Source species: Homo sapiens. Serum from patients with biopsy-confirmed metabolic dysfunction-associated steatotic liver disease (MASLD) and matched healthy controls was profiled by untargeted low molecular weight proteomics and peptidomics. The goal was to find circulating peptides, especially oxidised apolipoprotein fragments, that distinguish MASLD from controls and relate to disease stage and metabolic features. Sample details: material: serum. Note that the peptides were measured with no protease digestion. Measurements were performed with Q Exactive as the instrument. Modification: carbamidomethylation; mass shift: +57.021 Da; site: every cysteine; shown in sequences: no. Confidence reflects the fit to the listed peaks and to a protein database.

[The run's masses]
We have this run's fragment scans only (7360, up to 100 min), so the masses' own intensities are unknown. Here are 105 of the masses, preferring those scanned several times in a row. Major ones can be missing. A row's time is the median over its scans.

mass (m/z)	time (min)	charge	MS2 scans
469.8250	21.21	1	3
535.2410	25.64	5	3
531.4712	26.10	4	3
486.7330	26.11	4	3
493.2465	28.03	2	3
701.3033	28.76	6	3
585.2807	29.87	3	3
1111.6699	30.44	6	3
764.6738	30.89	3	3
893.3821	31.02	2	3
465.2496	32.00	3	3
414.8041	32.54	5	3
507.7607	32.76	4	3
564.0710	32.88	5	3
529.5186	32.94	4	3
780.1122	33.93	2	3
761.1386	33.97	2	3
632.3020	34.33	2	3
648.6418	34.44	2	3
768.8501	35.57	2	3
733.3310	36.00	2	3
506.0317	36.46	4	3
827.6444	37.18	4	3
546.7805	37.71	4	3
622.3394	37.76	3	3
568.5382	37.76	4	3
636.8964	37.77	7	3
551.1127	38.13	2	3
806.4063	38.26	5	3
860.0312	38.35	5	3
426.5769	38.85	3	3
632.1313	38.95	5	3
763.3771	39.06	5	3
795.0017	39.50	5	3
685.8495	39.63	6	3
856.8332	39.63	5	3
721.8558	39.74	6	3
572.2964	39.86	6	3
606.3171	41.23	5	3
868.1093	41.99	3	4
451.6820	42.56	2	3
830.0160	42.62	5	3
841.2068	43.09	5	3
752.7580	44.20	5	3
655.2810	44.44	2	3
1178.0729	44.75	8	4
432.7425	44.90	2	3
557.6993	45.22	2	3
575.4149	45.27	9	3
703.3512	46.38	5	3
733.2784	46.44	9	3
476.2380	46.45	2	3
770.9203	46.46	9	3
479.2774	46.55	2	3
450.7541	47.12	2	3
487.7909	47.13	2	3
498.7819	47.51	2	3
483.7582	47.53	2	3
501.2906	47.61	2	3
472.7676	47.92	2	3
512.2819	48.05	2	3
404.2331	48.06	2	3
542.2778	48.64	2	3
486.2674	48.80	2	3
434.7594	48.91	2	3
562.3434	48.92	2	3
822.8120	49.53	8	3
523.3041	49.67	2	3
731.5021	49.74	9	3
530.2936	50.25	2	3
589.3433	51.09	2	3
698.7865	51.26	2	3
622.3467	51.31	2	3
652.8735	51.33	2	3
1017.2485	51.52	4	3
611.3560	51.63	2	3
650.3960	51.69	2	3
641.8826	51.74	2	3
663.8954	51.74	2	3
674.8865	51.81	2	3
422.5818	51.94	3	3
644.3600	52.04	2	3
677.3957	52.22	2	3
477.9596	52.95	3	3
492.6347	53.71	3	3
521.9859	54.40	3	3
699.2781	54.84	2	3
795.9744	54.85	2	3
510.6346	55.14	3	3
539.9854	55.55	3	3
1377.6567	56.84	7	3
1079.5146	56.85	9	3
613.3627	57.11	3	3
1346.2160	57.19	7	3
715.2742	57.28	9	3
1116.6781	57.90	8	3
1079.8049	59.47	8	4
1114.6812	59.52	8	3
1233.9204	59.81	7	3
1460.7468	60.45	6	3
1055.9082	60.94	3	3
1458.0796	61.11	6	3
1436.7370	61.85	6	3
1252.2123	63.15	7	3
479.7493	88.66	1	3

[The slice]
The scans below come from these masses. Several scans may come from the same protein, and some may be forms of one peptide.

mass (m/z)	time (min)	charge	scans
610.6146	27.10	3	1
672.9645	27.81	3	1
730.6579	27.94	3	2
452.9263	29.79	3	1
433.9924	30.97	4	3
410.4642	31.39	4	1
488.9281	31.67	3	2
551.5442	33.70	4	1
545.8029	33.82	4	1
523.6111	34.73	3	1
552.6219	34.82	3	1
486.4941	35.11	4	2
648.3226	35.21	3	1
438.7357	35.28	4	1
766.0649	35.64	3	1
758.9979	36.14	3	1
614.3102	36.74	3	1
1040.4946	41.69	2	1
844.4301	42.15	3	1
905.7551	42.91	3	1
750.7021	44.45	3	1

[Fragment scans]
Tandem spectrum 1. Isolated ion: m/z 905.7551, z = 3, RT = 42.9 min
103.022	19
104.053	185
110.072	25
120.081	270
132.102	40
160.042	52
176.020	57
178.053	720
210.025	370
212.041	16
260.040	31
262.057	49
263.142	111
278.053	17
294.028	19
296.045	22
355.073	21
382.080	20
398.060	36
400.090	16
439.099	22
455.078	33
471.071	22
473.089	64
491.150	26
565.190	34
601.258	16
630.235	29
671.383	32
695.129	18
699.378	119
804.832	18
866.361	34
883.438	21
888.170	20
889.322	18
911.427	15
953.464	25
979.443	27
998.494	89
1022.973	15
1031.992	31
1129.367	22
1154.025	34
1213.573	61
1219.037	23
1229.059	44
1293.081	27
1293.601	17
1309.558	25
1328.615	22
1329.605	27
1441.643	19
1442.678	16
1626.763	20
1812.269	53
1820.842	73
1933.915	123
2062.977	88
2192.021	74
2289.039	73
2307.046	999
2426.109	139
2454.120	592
Top hit: EVANARMNADNISTRKYQEDFEN
P(correct): 60%
Also possible: other (prob. 40%)
Source protein: Nebulin (NEB, P20929), if the peptide is right
Peak assignments:
M immonium	104.05
F immonium	120.08
b18++	1031.99
b20++	1154.03
b21-NH3++	1219.04
b18	2062.98
b19	2192.02
b20-H2O	2289.04
b20	2307.05
a21	2426.11
b21	2454.12

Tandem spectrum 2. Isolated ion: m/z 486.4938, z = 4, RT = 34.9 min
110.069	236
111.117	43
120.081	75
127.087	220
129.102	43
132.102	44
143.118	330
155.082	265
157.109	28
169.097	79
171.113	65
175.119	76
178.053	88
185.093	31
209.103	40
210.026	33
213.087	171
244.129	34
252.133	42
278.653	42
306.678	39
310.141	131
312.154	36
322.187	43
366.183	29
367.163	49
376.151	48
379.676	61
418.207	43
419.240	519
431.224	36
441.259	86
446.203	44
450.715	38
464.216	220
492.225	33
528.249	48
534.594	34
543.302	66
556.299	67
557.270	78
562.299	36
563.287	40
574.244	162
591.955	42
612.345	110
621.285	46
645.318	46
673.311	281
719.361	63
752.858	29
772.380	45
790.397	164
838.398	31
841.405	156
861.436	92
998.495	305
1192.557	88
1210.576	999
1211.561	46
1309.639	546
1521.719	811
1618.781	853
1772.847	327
Top hit: GLPGPPDVPDHAAYHPFR
P(correct): 99%
Source protein: Inter-alpha-trypsin inhibitor heavy chain H4 (ITIH4, Q14624)
Peak assignments:
F immonium	120.08
int PG-CO	127.09
a2	143.12
int PG	155.08
y1-H2O	157.11
b2	171.11
y1	175.12
int PD-CO	185.09
int HA	209.10
int PD	213.09
int PGP	252.13
y4++	278.65
int PPD	310.14
int PDV	312.15
y2	322.19
int GPPD	367.16
y3	419.24
y7++	431.22
int PGPPD	464.22
y4	556.30
y9++	557.27
int PPDVPD	621.29
y5	719.36
y13-NH3++	752.86
y6	790.40
y15++	838.40
y7	861.44
y8	998.50
y10-H2O	1192.56
y10	1210.58
y11	1309.64
y13	1521.72
y14	1618.78
y16	1772.85

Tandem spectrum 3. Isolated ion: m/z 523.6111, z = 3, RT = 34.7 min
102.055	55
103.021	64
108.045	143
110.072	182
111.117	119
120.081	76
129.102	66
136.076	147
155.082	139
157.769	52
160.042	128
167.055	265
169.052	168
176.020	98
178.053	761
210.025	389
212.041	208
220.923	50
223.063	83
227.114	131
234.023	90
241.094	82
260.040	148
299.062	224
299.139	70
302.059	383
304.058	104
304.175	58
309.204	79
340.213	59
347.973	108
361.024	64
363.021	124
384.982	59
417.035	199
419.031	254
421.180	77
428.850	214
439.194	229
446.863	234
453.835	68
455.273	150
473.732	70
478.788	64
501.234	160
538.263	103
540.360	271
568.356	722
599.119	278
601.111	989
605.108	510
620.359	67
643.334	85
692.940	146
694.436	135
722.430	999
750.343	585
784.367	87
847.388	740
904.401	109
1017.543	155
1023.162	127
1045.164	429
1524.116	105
Top hit: RQLGLPGPPDVPDHA
P(correct): 99%
Source protein: Inter-alpha-trypsin inhibitor heavy chain H4 (ITIH4, Q14624)
Peak assignments:
H immonium	110.07
y2	227.11
y4-H2O	421.18
y4	439.19
b4	455.27
y10++	501.23
y5	538.26
a5	540.36
b5	568.36
a7	694.44
b7	722.43
y7	750.34
y8	847.39
y9	904.40

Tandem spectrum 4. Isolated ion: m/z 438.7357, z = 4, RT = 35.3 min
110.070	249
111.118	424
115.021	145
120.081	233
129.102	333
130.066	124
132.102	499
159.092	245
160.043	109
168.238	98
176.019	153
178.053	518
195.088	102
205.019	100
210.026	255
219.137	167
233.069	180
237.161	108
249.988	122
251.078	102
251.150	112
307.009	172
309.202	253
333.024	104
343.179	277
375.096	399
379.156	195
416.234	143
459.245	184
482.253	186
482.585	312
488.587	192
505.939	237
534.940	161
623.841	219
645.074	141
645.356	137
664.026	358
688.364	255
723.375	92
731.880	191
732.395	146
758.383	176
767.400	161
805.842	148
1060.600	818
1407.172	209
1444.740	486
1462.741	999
Top hit: SSKITHRIHWESASL
P(correct): 90%
Source protein: Complement C3 (C3, P01024)
Peak assignments:
H immonium	110.07
y1	132.10
W immonium	159.09
y2	219.14
int IH	251.15
b10+++	416.23
b11+++	459.25
b10++	623.84
b11++	688.36
b12++	731.88
b13++	767.40
b9	1060.60
b12-H2O	1444.74
b12	1462.74

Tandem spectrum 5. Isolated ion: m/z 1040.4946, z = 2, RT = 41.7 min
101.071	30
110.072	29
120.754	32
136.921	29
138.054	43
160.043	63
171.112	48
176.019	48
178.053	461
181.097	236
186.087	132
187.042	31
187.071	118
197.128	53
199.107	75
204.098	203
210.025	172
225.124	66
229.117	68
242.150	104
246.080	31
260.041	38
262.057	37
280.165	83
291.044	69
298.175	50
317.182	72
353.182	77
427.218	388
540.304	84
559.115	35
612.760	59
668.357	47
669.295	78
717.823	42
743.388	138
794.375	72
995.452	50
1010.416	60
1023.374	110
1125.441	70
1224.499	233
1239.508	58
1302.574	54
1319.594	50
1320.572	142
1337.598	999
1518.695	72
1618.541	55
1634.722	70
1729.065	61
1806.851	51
Top hit: VPPNNSNAAEDDLPTVELQG
P(correct): 90%
Source protein: Coagulation factor XIII A chain (F13A1, P00488)
Peak assignments:
Q immonium	101.07
y2-H2O	186.09
y2-NH3	187.07
b2	197.13
y2	204.10
int PTV-H2O	280.17
int PTV	298.18
y3	317.18
int DLPT	427.22
int PTVEL	540.30
int PTVELQ	668.36
y7	743.39
b8	794.38
b12	1224.50
b13-H2O	1319.59
b13-NH3	1320.57
b13	1337.60
b15-NH3	1518.70

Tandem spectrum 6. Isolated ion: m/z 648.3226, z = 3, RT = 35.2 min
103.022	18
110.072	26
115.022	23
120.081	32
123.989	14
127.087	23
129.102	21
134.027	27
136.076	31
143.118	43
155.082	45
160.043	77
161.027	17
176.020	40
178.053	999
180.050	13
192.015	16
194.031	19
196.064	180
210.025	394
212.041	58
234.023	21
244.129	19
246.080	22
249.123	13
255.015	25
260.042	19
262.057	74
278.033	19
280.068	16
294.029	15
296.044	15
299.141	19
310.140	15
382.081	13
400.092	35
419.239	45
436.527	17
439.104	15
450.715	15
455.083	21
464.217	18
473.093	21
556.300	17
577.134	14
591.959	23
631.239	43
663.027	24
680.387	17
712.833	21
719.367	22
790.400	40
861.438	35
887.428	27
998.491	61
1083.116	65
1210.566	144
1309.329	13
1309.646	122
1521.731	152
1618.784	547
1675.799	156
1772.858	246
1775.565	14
The same neutral mass as scan 2, in a different charge state and at about the same time. Recurring here: scan 2's y6, y7, y8, y10, y11, y13, y14 and y16.
Top hit: GLPGPPDVPDHAAYHPFR
P(correct): 99%
Source protein: Inter-alpha-trypsin inhibitor heavy chain H4 (ITIH4, Q14624)
Peak assignments:
H immonium	110.07
F immonium	120.08
Y immonium	136.08
a2	143.12
int PPD	310.14
y3	419.24
int PGPPD	464.22
y4	556.30
y12++	712.83
y5	719.37
y6	790.40
y7	861.44
y8	998.49
y10	1210.57
y11	1309.65
y13	1521.73
y14	1618.78
y15	1675.80
y16	1772.86

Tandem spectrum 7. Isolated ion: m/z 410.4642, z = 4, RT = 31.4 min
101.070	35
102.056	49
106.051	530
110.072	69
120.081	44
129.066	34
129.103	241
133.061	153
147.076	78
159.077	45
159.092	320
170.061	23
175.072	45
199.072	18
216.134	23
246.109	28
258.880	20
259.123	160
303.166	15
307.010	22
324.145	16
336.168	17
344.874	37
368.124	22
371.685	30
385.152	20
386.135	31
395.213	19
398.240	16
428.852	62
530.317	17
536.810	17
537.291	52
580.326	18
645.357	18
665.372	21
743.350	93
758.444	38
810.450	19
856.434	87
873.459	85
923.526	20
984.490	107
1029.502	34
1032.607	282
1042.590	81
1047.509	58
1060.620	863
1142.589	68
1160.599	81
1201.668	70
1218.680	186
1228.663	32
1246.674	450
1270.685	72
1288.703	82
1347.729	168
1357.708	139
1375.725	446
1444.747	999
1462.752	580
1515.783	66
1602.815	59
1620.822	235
Relative to scan 4, the neutral mass is about 113.09 Da lighter. Shared peaks include scan 4's b9 and b12. Shifted by that mass: scan 4's y2 to 106.05 (y1 here).
Top hit: SSKITHRIHWESAS
P(correct): 99%
Source protein: Complement C3 (C3, P01024)
Peak assignments:
E immonium	102.06
y1	106.05
H immonium	110.07
a2	147.08
y2-H2O	159.08
W immonium	159.09
b2	175.07
int SK	216.13
y3-H2O	246.11
b3	303.17
int HW	324.15
int THR	395.21
b4-H2O	398.24
b7	810.45
b8	923.53
a9	1032.61
b9-H2O	1042.59
b9	1060.62
a10	1218.68
b10-H2O	1228.66
b10	1246.67
a11	1347.73
b11-H2O	1357.71
b11	1375.73
b12-H2O	1444.75
b12	1462.75
b13-H2O	1515.78

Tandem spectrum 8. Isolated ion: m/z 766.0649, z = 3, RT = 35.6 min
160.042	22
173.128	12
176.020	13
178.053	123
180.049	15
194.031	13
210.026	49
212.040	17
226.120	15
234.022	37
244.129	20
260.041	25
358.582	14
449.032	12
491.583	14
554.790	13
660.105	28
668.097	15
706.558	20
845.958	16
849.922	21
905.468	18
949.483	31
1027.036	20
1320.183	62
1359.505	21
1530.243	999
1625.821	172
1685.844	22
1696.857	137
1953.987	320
Top hit: AATVGSLAGQPLQERAQAWGER
P(correct): 60%
Also possible: other (prob. 40%)
Source protein: Apolipoprotein E (APOE, P02649), if the peptide is right
Peak assignments:
b3-H2O	226.12
b3	244.13
y16++	905.47
y19++	1027.04
y14	1625.82
y15	1696.86
y18	1953.99

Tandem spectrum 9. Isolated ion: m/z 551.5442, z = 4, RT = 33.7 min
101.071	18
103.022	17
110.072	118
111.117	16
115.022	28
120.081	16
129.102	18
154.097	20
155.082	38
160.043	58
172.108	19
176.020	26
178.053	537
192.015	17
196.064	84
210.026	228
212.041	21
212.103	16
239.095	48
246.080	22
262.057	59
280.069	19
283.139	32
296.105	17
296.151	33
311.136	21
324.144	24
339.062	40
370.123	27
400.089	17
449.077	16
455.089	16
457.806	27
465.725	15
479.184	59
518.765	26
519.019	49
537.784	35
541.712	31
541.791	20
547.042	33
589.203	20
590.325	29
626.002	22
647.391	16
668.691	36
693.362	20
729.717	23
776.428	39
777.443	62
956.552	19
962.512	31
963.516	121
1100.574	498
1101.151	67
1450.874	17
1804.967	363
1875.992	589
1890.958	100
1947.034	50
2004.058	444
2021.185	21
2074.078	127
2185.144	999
Top hit: QAGAAGSRMNFRPGVLSSRQL
P(correct): 90%
Source protein: Inter-alpha-trypsin inhibitor heavy chain H4 (ITIH4, Q14624)
Peak assignments:
a1	101.07
F immonium	120.08
a2	172.11
b4-NH3	311.14
prec-H2O++++	547.04
y5	590.33
y17+++	626.00
y19+++	668.69
y9	956.55
y16	1804.97
y17	1875.99
y18	1947.03
y19	2004.06

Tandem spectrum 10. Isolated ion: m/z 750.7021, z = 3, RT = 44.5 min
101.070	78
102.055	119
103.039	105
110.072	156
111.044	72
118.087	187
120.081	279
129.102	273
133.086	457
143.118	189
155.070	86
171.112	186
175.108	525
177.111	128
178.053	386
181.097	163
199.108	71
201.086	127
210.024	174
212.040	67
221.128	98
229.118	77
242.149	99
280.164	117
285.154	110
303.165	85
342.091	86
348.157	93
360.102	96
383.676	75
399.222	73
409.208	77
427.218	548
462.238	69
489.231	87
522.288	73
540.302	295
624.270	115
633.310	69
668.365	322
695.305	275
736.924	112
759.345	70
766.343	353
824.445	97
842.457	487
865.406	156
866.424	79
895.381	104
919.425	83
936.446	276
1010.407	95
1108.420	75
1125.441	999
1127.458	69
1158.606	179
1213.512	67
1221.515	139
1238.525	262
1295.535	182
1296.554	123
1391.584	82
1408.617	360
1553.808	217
Top hit: AVPPNNSNAAEDDLPTVELQGV
P(correct): 90%
Source protein: Coagulation factor XIII A chain (F13A1, P00488)
Peak assignments:
Q immonium	101.07
E immonium	102.06
y1	118.09
a2	143.12
b2	171.11
y2	175.11
y3-H2O	285.15
y3	303.17
int EDD-H2O	342.09
int EDD	360.10
y4-NH3	399.22
int DLPT	427.22
b5-NH3	462.24
int PTVEL	540.30
int PPNNSN	624.27
y8-H2O	824.45
y8	842.46
b9	865.41
b10-NH3	919.43
b10	936.45
b13	1295.54
b14-NH3	1391.58
b14	1408.62

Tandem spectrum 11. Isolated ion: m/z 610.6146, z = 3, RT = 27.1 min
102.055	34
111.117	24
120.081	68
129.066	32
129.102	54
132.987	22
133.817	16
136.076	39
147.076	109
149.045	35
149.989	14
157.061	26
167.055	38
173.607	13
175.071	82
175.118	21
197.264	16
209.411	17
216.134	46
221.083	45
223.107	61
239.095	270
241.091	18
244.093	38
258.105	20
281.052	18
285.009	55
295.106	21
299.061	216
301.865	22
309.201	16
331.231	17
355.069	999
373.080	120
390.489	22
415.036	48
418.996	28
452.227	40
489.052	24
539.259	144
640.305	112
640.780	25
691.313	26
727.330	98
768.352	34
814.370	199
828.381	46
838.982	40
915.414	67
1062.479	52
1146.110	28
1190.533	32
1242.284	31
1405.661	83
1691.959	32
Top hit: SSSYSKQFTSSTSYNR
P(correct): 99%
Source protein: Fibrinogen alpha chain (FGA, P02671)
Peak assignments:
F immonium	120.08
Y immonium	136.08
a2	147.08
b2-H2O	157.06
b2	175.07
y1	175.12
b3-H2O	244.09
y3	452.23
y4	539.26
b6	640.31
y6	727.33
b7	768.35
y7	814.37
y14++	828.38
b8	915.41
y9	1062.48
b11	1190.53
y12	1405.66

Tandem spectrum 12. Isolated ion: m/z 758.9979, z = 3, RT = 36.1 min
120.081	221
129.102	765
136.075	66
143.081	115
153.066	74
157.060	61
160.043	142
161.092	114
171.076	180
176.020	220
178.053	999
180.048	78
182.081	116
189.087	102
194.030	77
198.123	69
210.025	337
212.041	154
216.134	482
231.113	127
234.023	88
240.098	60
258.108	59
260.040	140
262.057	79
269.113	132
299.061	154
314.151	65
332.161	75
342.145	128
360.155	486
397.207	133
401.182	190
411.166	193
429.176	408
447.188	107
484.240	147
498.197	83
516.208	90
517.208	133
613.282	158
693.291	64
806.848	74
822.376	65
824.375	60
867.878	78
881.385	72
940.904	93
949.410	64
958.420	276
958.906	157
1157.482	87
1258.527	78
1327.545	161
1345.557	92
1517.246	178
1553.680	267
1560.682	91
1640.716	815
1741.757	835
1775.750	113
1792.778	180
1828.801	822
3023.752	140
Top hit: [Gln->pyro-Glu]-QFTSSTSYNRGDSTFESKSY
P(correct): 99%
Source protein: Fibrinogen alpha chain (FGA, P02671)
Peak assignments:
F immonium	120.08
Y immonium	136.08
int TS-CO	161.09
int TS-H2O	171.08
y1	182.08
int TS	189.09
int SK-H2O	198.12
int SK	216.13
a2	231.11
y2	269.11
a3	332.16
b3-H2O	342.15
b3	360.16
y3	397.21
b4-H2O	429.18
b4	447.19
y4	484.24
b5-H2O	516.21
y5	613.28
y17-H2O++	949.41
y17++	958.42
b12	1327.55
y13	1553.68
y14	1640.72
y15	1741.76
y16	1828.80

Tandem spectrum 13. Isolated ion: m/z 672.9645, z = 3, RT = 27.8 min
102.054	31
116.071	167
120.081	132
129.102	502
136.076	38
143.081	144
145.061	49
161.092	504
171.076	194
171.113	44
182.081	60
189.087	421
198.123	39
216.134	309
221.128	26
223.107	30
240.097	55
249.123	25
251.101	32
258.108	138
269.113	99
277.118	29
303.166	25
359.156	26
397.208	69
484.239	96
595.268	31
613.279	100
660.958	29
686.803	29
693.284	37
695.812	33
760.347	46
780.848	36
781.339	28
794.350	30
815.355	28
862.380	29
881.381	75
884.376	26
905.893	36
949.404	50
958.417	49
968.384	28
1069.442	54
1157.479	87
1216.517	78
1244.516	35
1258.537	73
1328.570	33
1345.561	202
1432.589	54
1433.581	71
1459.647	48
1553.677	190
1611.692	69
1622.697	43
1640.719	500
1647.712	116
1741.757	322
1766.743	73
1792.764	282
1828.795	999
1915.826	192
Relative to scan 12, the neutral mass is about 258.10 Da lighter. The peaks in common include that scan's y3, y4, y5, y13, y14, y15, y16 and y17++. Moved by the same mass: scan 12's b4 to 189.09 (b2 here), b12 to 1069.44 (b10 here).
Top hit: TSSTSYNRGDSTFESKSY
P(correct): 99%
Source protein: Fibrinogen alpha chain (FGA, P02671)
Peak assignments:
E immonium	102.05
F immonium	120.08
Y immonium	136.08
a2	161.09
b2-H2O	171.08
y1	182.08
b2	189.09
int SK-H2O	198.12
int SK	216.13
int TF-CO	221.13
int TF	249.12
y2-H2O	251.10
b3-H2O	258.11
y2	269.11
int FE	277.12
int SKS	303.17
b4-H2O	359.16
y3	397.21
y4	484.24
y5-H2O	595.27
y5	613.28
y12-H2O++	686.80
y12++	695.81
y6	760.35
y15-H2O++	862.38
y16-H2O++	905.89
y17-H2O++	949.40
y17++	958.42
b10	1069.44
y13	1553.68
y14-H2O	1622.70
y14	1640.72
y15	1741.76
y16	1828.80
y17	1915.83

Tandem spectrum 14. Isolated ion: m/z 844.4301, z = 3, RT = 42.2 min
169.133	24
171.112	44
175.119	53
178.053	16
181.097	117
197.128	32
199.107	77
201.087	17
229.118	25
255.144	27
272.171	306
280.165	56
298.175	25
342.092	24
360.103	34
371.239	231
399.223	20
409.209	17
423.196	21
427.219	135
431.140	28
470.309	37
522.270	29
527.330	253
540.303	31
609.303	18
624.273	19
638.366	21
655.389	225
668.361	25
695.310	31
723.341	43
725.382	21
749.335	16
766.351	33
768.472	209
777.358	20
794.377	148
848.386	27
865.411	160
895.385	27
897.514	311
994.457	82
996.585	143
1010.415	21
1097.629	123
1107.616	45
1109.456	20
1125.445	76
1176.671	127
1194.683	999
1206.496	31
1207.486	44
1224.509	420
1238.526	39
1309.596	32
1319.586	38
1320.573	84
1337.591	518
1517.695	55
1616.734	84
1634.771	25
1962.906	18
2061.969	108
Relative to scan 5, this peptide measures about 451.29 Da heavier. Recurring here: scan 5's b2, b8, b12 and b13. Shifted by that mass: that scan's y2 to 655.39 (y6 here), y3 to 768.47 (y7 here), y7 to 1194.68 (y11 here).
Top hit: VPPNNSNAAEDDLPTVELQGVVPR
P(correct): 95%
Source protein: Coagulation factor XIII A chain (F13A1, P00488)
Peak assignments:
a2	169.13
int PT-CO	171.11
y1	175.12
int PT-H2O	181.10
b2	197.13
int PT	199.11
int AE	201.09
int DL	229.12
y2-NH3	255.14
y2	272.17
int PTV-H2O	280.17
int PTV	298.18
int EDD-H2O	342.09
int EDD	360.10
y3	371.24
int PPNN	423.20
int DLPT	427.22
int AEDD	431.14
y4	470.31
b5	522.27
y5	527.33
int PTVEL	540.30
b6	609.30
int PPNNSN	624.27
y6-NH3	638.37
y6	655.39
int PTVELQ	668.36
b7	723.34
y7	768.47
b8-NH3	777.36
b8	794.38
b9-NH3	848.39
b9	865.41
y8	897.51
b10	994.46
y9	996.59
y10	1097.63
y11-H2O	1176.67
y11	1194.68
b12-H2O	1206.50
b12-NH3	1207.49
b12	1224.51
a13	1309.60
b13-H2O	1319.59
b13-NH3	1320.57
b13	1337.59
b15-H2O	1517.70
b16	1634.77
b20	2061.97

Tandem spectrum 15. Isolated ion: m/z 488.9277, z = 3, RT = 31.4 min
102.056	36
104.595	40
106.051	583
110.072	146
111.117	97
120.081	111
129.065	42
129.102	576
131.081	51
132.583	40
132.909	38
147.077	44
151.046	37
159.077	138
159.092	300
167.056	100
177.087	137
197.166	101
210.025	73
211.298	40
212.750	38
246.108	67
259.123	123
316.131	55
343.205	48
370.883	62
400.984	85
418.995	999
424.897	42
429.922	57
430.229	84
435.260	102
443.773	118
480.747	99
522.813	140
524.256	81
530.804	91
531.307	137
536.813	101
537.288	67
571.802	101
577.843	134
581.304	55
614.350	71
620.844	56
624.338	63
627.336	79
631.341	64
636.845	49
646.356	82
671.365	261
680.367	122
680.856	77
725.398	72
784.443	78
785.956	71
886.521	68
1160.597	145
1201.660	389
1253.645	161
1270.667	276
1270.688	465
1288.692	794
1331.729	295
Against scan 7, this peptide measures about 174.07 Da lighter. The peaks in common include scan 7's y1. Shifted by that mass: that scan's b11 to 1201.66 (b9 here), b12 to 1288.69 (b10 here).
Top hit: KITHRIHWESAS
P(correct): 90%
Source protein: Complement C3 (C3, P01024)
Peak assignments:
E immonium	102.06
y1	106.05
H immonium	110.07
y2-H2O	159.08
W immonium	159.09
y2	177.09
y3-H2O	246.11
int WE	316.13
b7-NH3++	435.26
b7++	443.77
b8++	536.81
b11-H2O++	671.37
b11++	680.37
b9	1201.66
b10-H2O	1270.69
b10	1288.69

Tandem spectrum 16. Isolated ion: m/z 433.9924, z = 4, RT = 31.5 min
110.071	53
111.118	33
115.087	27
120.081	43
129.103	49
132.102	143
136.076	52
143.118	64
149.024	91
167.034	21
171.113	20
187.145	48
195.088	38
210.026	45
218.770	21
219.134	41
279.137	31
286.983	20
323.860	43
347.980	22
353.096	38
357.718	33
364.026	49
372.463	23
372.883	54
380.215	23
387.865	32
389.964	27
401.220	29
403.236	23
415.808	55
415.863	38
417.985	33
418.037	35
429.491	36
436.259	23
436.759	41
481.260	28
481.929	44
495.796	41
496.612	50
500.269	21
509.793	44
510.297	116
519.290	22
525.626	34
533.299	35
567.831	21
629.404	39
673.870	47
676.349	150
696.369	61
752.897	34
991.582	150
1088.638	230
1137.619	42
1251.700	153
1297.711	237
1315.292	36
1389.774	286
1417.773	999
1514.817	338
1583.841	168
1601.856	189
Top hit: GHRPLDKKREEAPSL
P(correct): 99%
Source protein: Fibrinogen beta chain (FGB, P02675)
Peak assignments:
H immonium	110.07
y1	132.10
b2	195.09
y2	219.13
prec-H2O++++	429.49
b11++	673.87
b6	676.35
b9	1088.64
a12	1389.77
b12	1417.77
b13	1514.82
b14-H2O	1583.84
b14	1601.86

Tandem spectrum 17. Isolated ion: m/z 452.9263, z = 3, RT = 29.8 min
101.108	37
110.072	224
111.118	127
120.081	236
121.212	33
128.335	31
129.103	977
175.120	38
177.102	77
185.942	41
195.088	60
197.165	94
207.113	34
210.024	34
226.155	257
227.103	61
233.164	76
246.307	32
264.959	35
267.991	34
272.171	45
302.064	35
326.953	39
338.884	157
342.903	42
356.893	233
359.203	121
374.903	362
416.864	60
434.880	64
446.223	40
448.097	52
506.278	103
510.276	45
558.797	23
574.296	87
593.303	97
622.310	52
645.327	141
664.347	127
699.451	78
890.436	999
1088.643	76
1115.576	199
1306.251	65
Top hit: KIPKPEASFSPR
P(correct): 99%
Source protein: Inter-alpha-trypsin inhibitor heavy chain H4 (ITIH4, Q14624)
Peak assignments:
a1	101.11
F immonium	120.08
y1	175.12
y2	272.17
y3	359.20
y4	506.28
y5	593.30
y6	664.35
y8	890.44
y10	1115.58

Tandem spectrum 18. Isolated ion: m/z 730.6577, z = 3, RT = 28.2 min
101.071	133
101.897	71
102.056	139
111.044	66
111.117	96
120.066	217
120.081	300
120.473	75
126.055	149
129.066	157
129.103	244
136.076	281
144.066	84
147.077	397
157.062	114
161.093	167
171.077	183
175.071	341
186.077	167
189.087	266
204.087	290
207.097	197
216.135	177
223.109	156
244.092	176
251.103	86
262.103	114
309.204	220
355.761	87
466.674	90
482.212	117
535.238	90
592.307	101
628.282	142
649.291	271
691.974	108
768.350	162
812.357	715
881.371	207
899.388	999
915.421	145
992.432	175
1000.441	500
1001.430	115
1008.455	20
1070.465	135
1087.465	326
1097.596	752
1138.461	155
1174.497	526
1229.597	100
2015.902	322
Against scan 11, this peptide measures about 360.13 Da heavier. Shared peaks include that scan's b2, b7 and b8. Shifted by that mass: that scan's y1 to 535.24 (y5 here), y3 to 812.36 (y7 here), y4 to 899.39 (y8 here), y6 to 1087.47 (y10 here), y7 to 1174.50 (y11 here).
Top hit: SSSYSKQFTSSTSYNRGDST
P(correct): 99%
Source protein: Fibrinogen alpha chain (FGA, P02671)
Peak assignments:
Q immonium	101.07
y1-H2O	102.06
y1	120.07
F immonium	120.08
Y immonium	136.08
a2	147.08
b2-H2O	157.06
b2	175.07
y2-H2O	189.09
y2	207.10
int SK	216.14
int SY-CO	223.11
b3-H2O	244.09
int SY	251.10
b3	262.10
y5	535.24
y6	649.29
b7	768.35
y7	812.36
y8-H2O	881.37
y8	899.39
b8	915.42
b18++	992.43
y9	1000.44
y18++	1008.46
y10	1087.47
y11	1174.50
y18	2015.90

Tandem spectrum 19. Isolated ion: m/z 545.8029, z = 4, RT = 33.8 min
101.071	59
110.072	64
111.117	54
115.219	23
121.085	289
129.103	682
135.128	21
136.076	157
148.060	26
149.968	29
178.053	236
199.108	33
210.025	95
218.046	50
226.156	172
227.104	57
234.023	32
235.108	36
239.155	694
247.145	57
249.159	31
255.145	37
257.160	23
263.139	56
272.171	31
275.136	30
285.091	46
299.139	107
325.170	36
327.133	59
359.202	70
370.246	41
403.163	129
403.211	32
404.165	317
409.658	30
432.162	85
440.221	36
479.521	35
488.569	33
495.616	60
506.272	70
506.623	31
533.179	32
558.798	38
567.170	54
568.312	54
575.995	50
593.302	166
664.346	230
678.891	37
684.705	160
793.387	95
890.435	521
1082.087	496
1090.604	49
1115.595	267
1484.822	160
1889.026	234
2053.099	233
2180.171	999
Against scan 17, the neutral mass is about 823.43 Da heavier. Shared peaks include that scan's y2, y3, y4, y5, y6, y8 and y10.
Top hit: KYYLQGAKIPKPEASFSPR
P(correct): 99%
Source protein: Inter-alpha-trypsin inhibitor heavy chain H4 (ITIH4, Q14624)
Peak assignments:
Q immonium	101.07
Y immonium	136.08
y2-NH3	255.15
int GAK	257.16
y2	272.17
b2-NH3	275.14
y3	359.20
int GAKI	370.25
int YYL	440.22
y14+++	495.62
y4	506.27
b4	568.31
y16+++	576.00
y5	593.30
y6	664.35
y12++	678.89
y18+++	684.71
y7	793.39
y8	890.44
prec++	1090.60
y10	1115.60
y14	1484.82
y17	1889.03

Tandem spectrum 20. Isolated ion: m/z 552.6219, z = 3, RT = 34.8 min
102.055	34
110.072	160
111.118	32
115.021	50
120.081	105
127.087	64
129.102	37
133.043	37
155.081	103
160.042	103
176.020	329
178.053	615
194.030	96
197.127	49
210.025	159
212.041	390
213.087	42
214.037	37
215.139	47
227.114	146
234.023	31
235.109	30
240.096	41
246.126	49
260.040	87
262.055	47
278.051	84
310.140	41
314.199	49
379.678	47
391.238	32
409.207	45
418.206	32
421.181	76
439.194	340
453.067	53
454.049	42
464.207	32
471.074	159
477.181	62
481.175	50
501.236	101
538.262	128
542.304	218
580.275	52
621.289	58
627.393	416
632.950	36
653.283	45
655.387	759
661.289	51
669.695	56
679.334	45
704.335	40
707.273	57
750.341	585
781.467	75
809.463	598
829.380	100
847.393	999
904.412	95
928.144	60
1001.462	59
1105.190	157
Relative to scan 3, this peptide measures about 87.03 Da heavier. Recurring here: that scan's y2, y4, y5, y7, y8, y9 and y10++. Shifted by that mass: that scan's b4 to 542.30 (b5 here), b5 to 655.39 (b6 here), b7 to 809.46 (b8 here).
Top hit: SRQLGLPGPPDVPDHA
P(correct): 99%
Source protein: Inter-alpha-trypsin inhibitor heavy chain H4 (ITIH4, Q14624)
Peak assignments:
H immonium	110.07
int PG-CO	127.09
int PG	155.08
int VP	197.13
int PD	213.09
y2	227.11
int PPD	310.14
int PPDV	409.21
y4-H2O	421.18
y4	439.19
y10++	501.24
y5	538.26
b5	542.30
int PPDVPD	621.29
a6	627.39
y6	653.28
b6	655.39
int PDVPDH	661.29
y7	750.34
a8	781.47
b8	809.46
y8-H2O	829.38
y8	847.39
y9	904.41
y10	1001.46

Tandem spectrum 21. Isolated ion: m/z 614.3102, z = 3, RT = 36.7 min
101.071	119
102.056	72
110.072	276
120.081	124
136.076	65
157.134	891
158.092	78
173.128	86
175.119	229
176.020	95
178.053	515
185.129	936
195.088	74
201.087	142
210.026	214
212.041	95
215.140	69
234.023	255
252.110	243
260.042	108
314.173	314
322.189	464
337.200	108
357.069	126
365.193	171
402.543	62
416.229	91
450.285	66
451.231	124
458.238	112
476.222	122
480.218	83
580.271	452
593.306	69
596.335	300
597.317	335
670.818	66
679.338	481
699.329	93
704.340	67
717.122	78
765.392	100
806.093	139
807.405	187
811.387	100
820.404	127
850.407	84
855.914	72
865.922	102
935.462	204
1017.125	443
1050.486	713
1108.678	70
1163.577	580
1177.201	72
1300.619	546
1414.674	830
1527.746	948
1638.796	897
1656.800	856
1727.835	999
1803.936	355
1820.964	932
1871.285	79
Top hit: LAELGGHLDQQVEEFR
P(correct): 99%
Source protein: Apolipoprotein A-IV (APOA4, P06727)
Peak assignments:
Q immonium	101.07
E immonium	102.06
H immonium	110.07
F immonium	120.08
a2	157.13
y1-NH3	158.09
y1	175.12
b2	185.13
int GH	195.09
int AE	201.09
int GGH	252.11
b3	314.17
y2	322.19
int LGGH	365.19
y3	451.23
y4	580.27
y11-NH3++	670.82
y5	679.34
y12-NH3++	699.33
y6	807.41
y14-NH3++	820.40
y15-NH3++	855.91
y7	935.46
y8	1050.49
y9	1163.58
y10	1300.62
y12	1414.67
y13	1527.75
y14-H2O	1638.80
y14	1656.80
y15	1727.84

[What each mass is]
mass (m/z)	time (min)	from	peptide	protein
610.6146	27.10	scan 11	SSSYSKQFTSSTSYNR	FGA
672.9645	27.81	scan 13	TSSTSYNRGDSTFESKSY	FGA
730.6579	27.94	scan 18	SSSYSKQFTSSTSYNRGDST	FGA
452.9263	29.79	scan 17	KIPKPEASFSPR	ITIH4
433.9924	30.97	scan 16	GHRPLDKKREEAPSL	FGB
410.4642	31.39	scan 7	SSKITHRIHWESAS	C3
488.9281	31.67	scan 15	KITHRIHWESAS	C3
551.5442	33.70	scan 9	QAGAAGSRMNFRPGVLSSRQL	ITIH4
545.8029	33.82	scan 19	KYYLQGAKIPKPEASFSPR	ITIH4
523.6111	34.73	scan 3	RQLGLPGPPDVPDHA	ITIH4
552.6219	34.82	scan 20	SRQLGLPGPPDVPDHA	ITIH4
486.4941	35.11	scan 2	GLPGPPDVPDHAAYHPFR	ITIH4
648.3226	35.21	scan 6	GLPGPPDVPDHAAYHPFR	ITIH4
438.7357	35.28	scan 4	SSKITHRIHWESASL	C3
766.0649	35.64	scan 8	AATVGSLAGQPLQERAQAWGER (uncertain)	APOE, if the peptide is right
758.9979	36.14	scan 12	[Gln->pyro-Glu]-QFTSSTSYNRGDSTFESKSY	FGA
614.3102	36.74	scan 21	LAELGGHLDQQVEEFR	APOA4
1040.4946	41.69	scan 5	VPPNNSNAAEDDLPTVELQG	F13A1
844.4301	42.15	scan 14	VPPNNSNAAEDDLPTVELQGVVPR	F13A1
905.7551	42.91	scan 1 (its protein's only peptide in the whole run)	EVANARMNADNISTRKYQEDFEN (uncertain)	NEB, if the peptide is right (rests on one peptide)
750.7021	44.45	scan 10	AVPPNNSNAAEDDLPTVELQGV	F13A1

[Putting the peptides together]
- Scans 2, 3, 6, 9, 17, 19 and 20: 6 peptides of Inter-alpha-trypsin inhibitor heavy chain H4 (ITIH4, Q14624). These scans cover residues 626-644 and 650-688 of its 930 residues.
- Scans 4, 7 and 15: 3 peptides of Complement C3 (C3, P01024). These scans cover residues 1304-1318 of its 1663 residues.
- Scans 5, 10 and 14: 3 peptides of Coagulation factor XIII A chain (F13A1, P00488). These scans cover residues 14-38 of its 732 residues.
- Scans 11, 12, 13 and 18: 4 peptides of Fibrinogen alpha chain (FGA, P02671). These scans cover residues 576-601 of its 866 residues.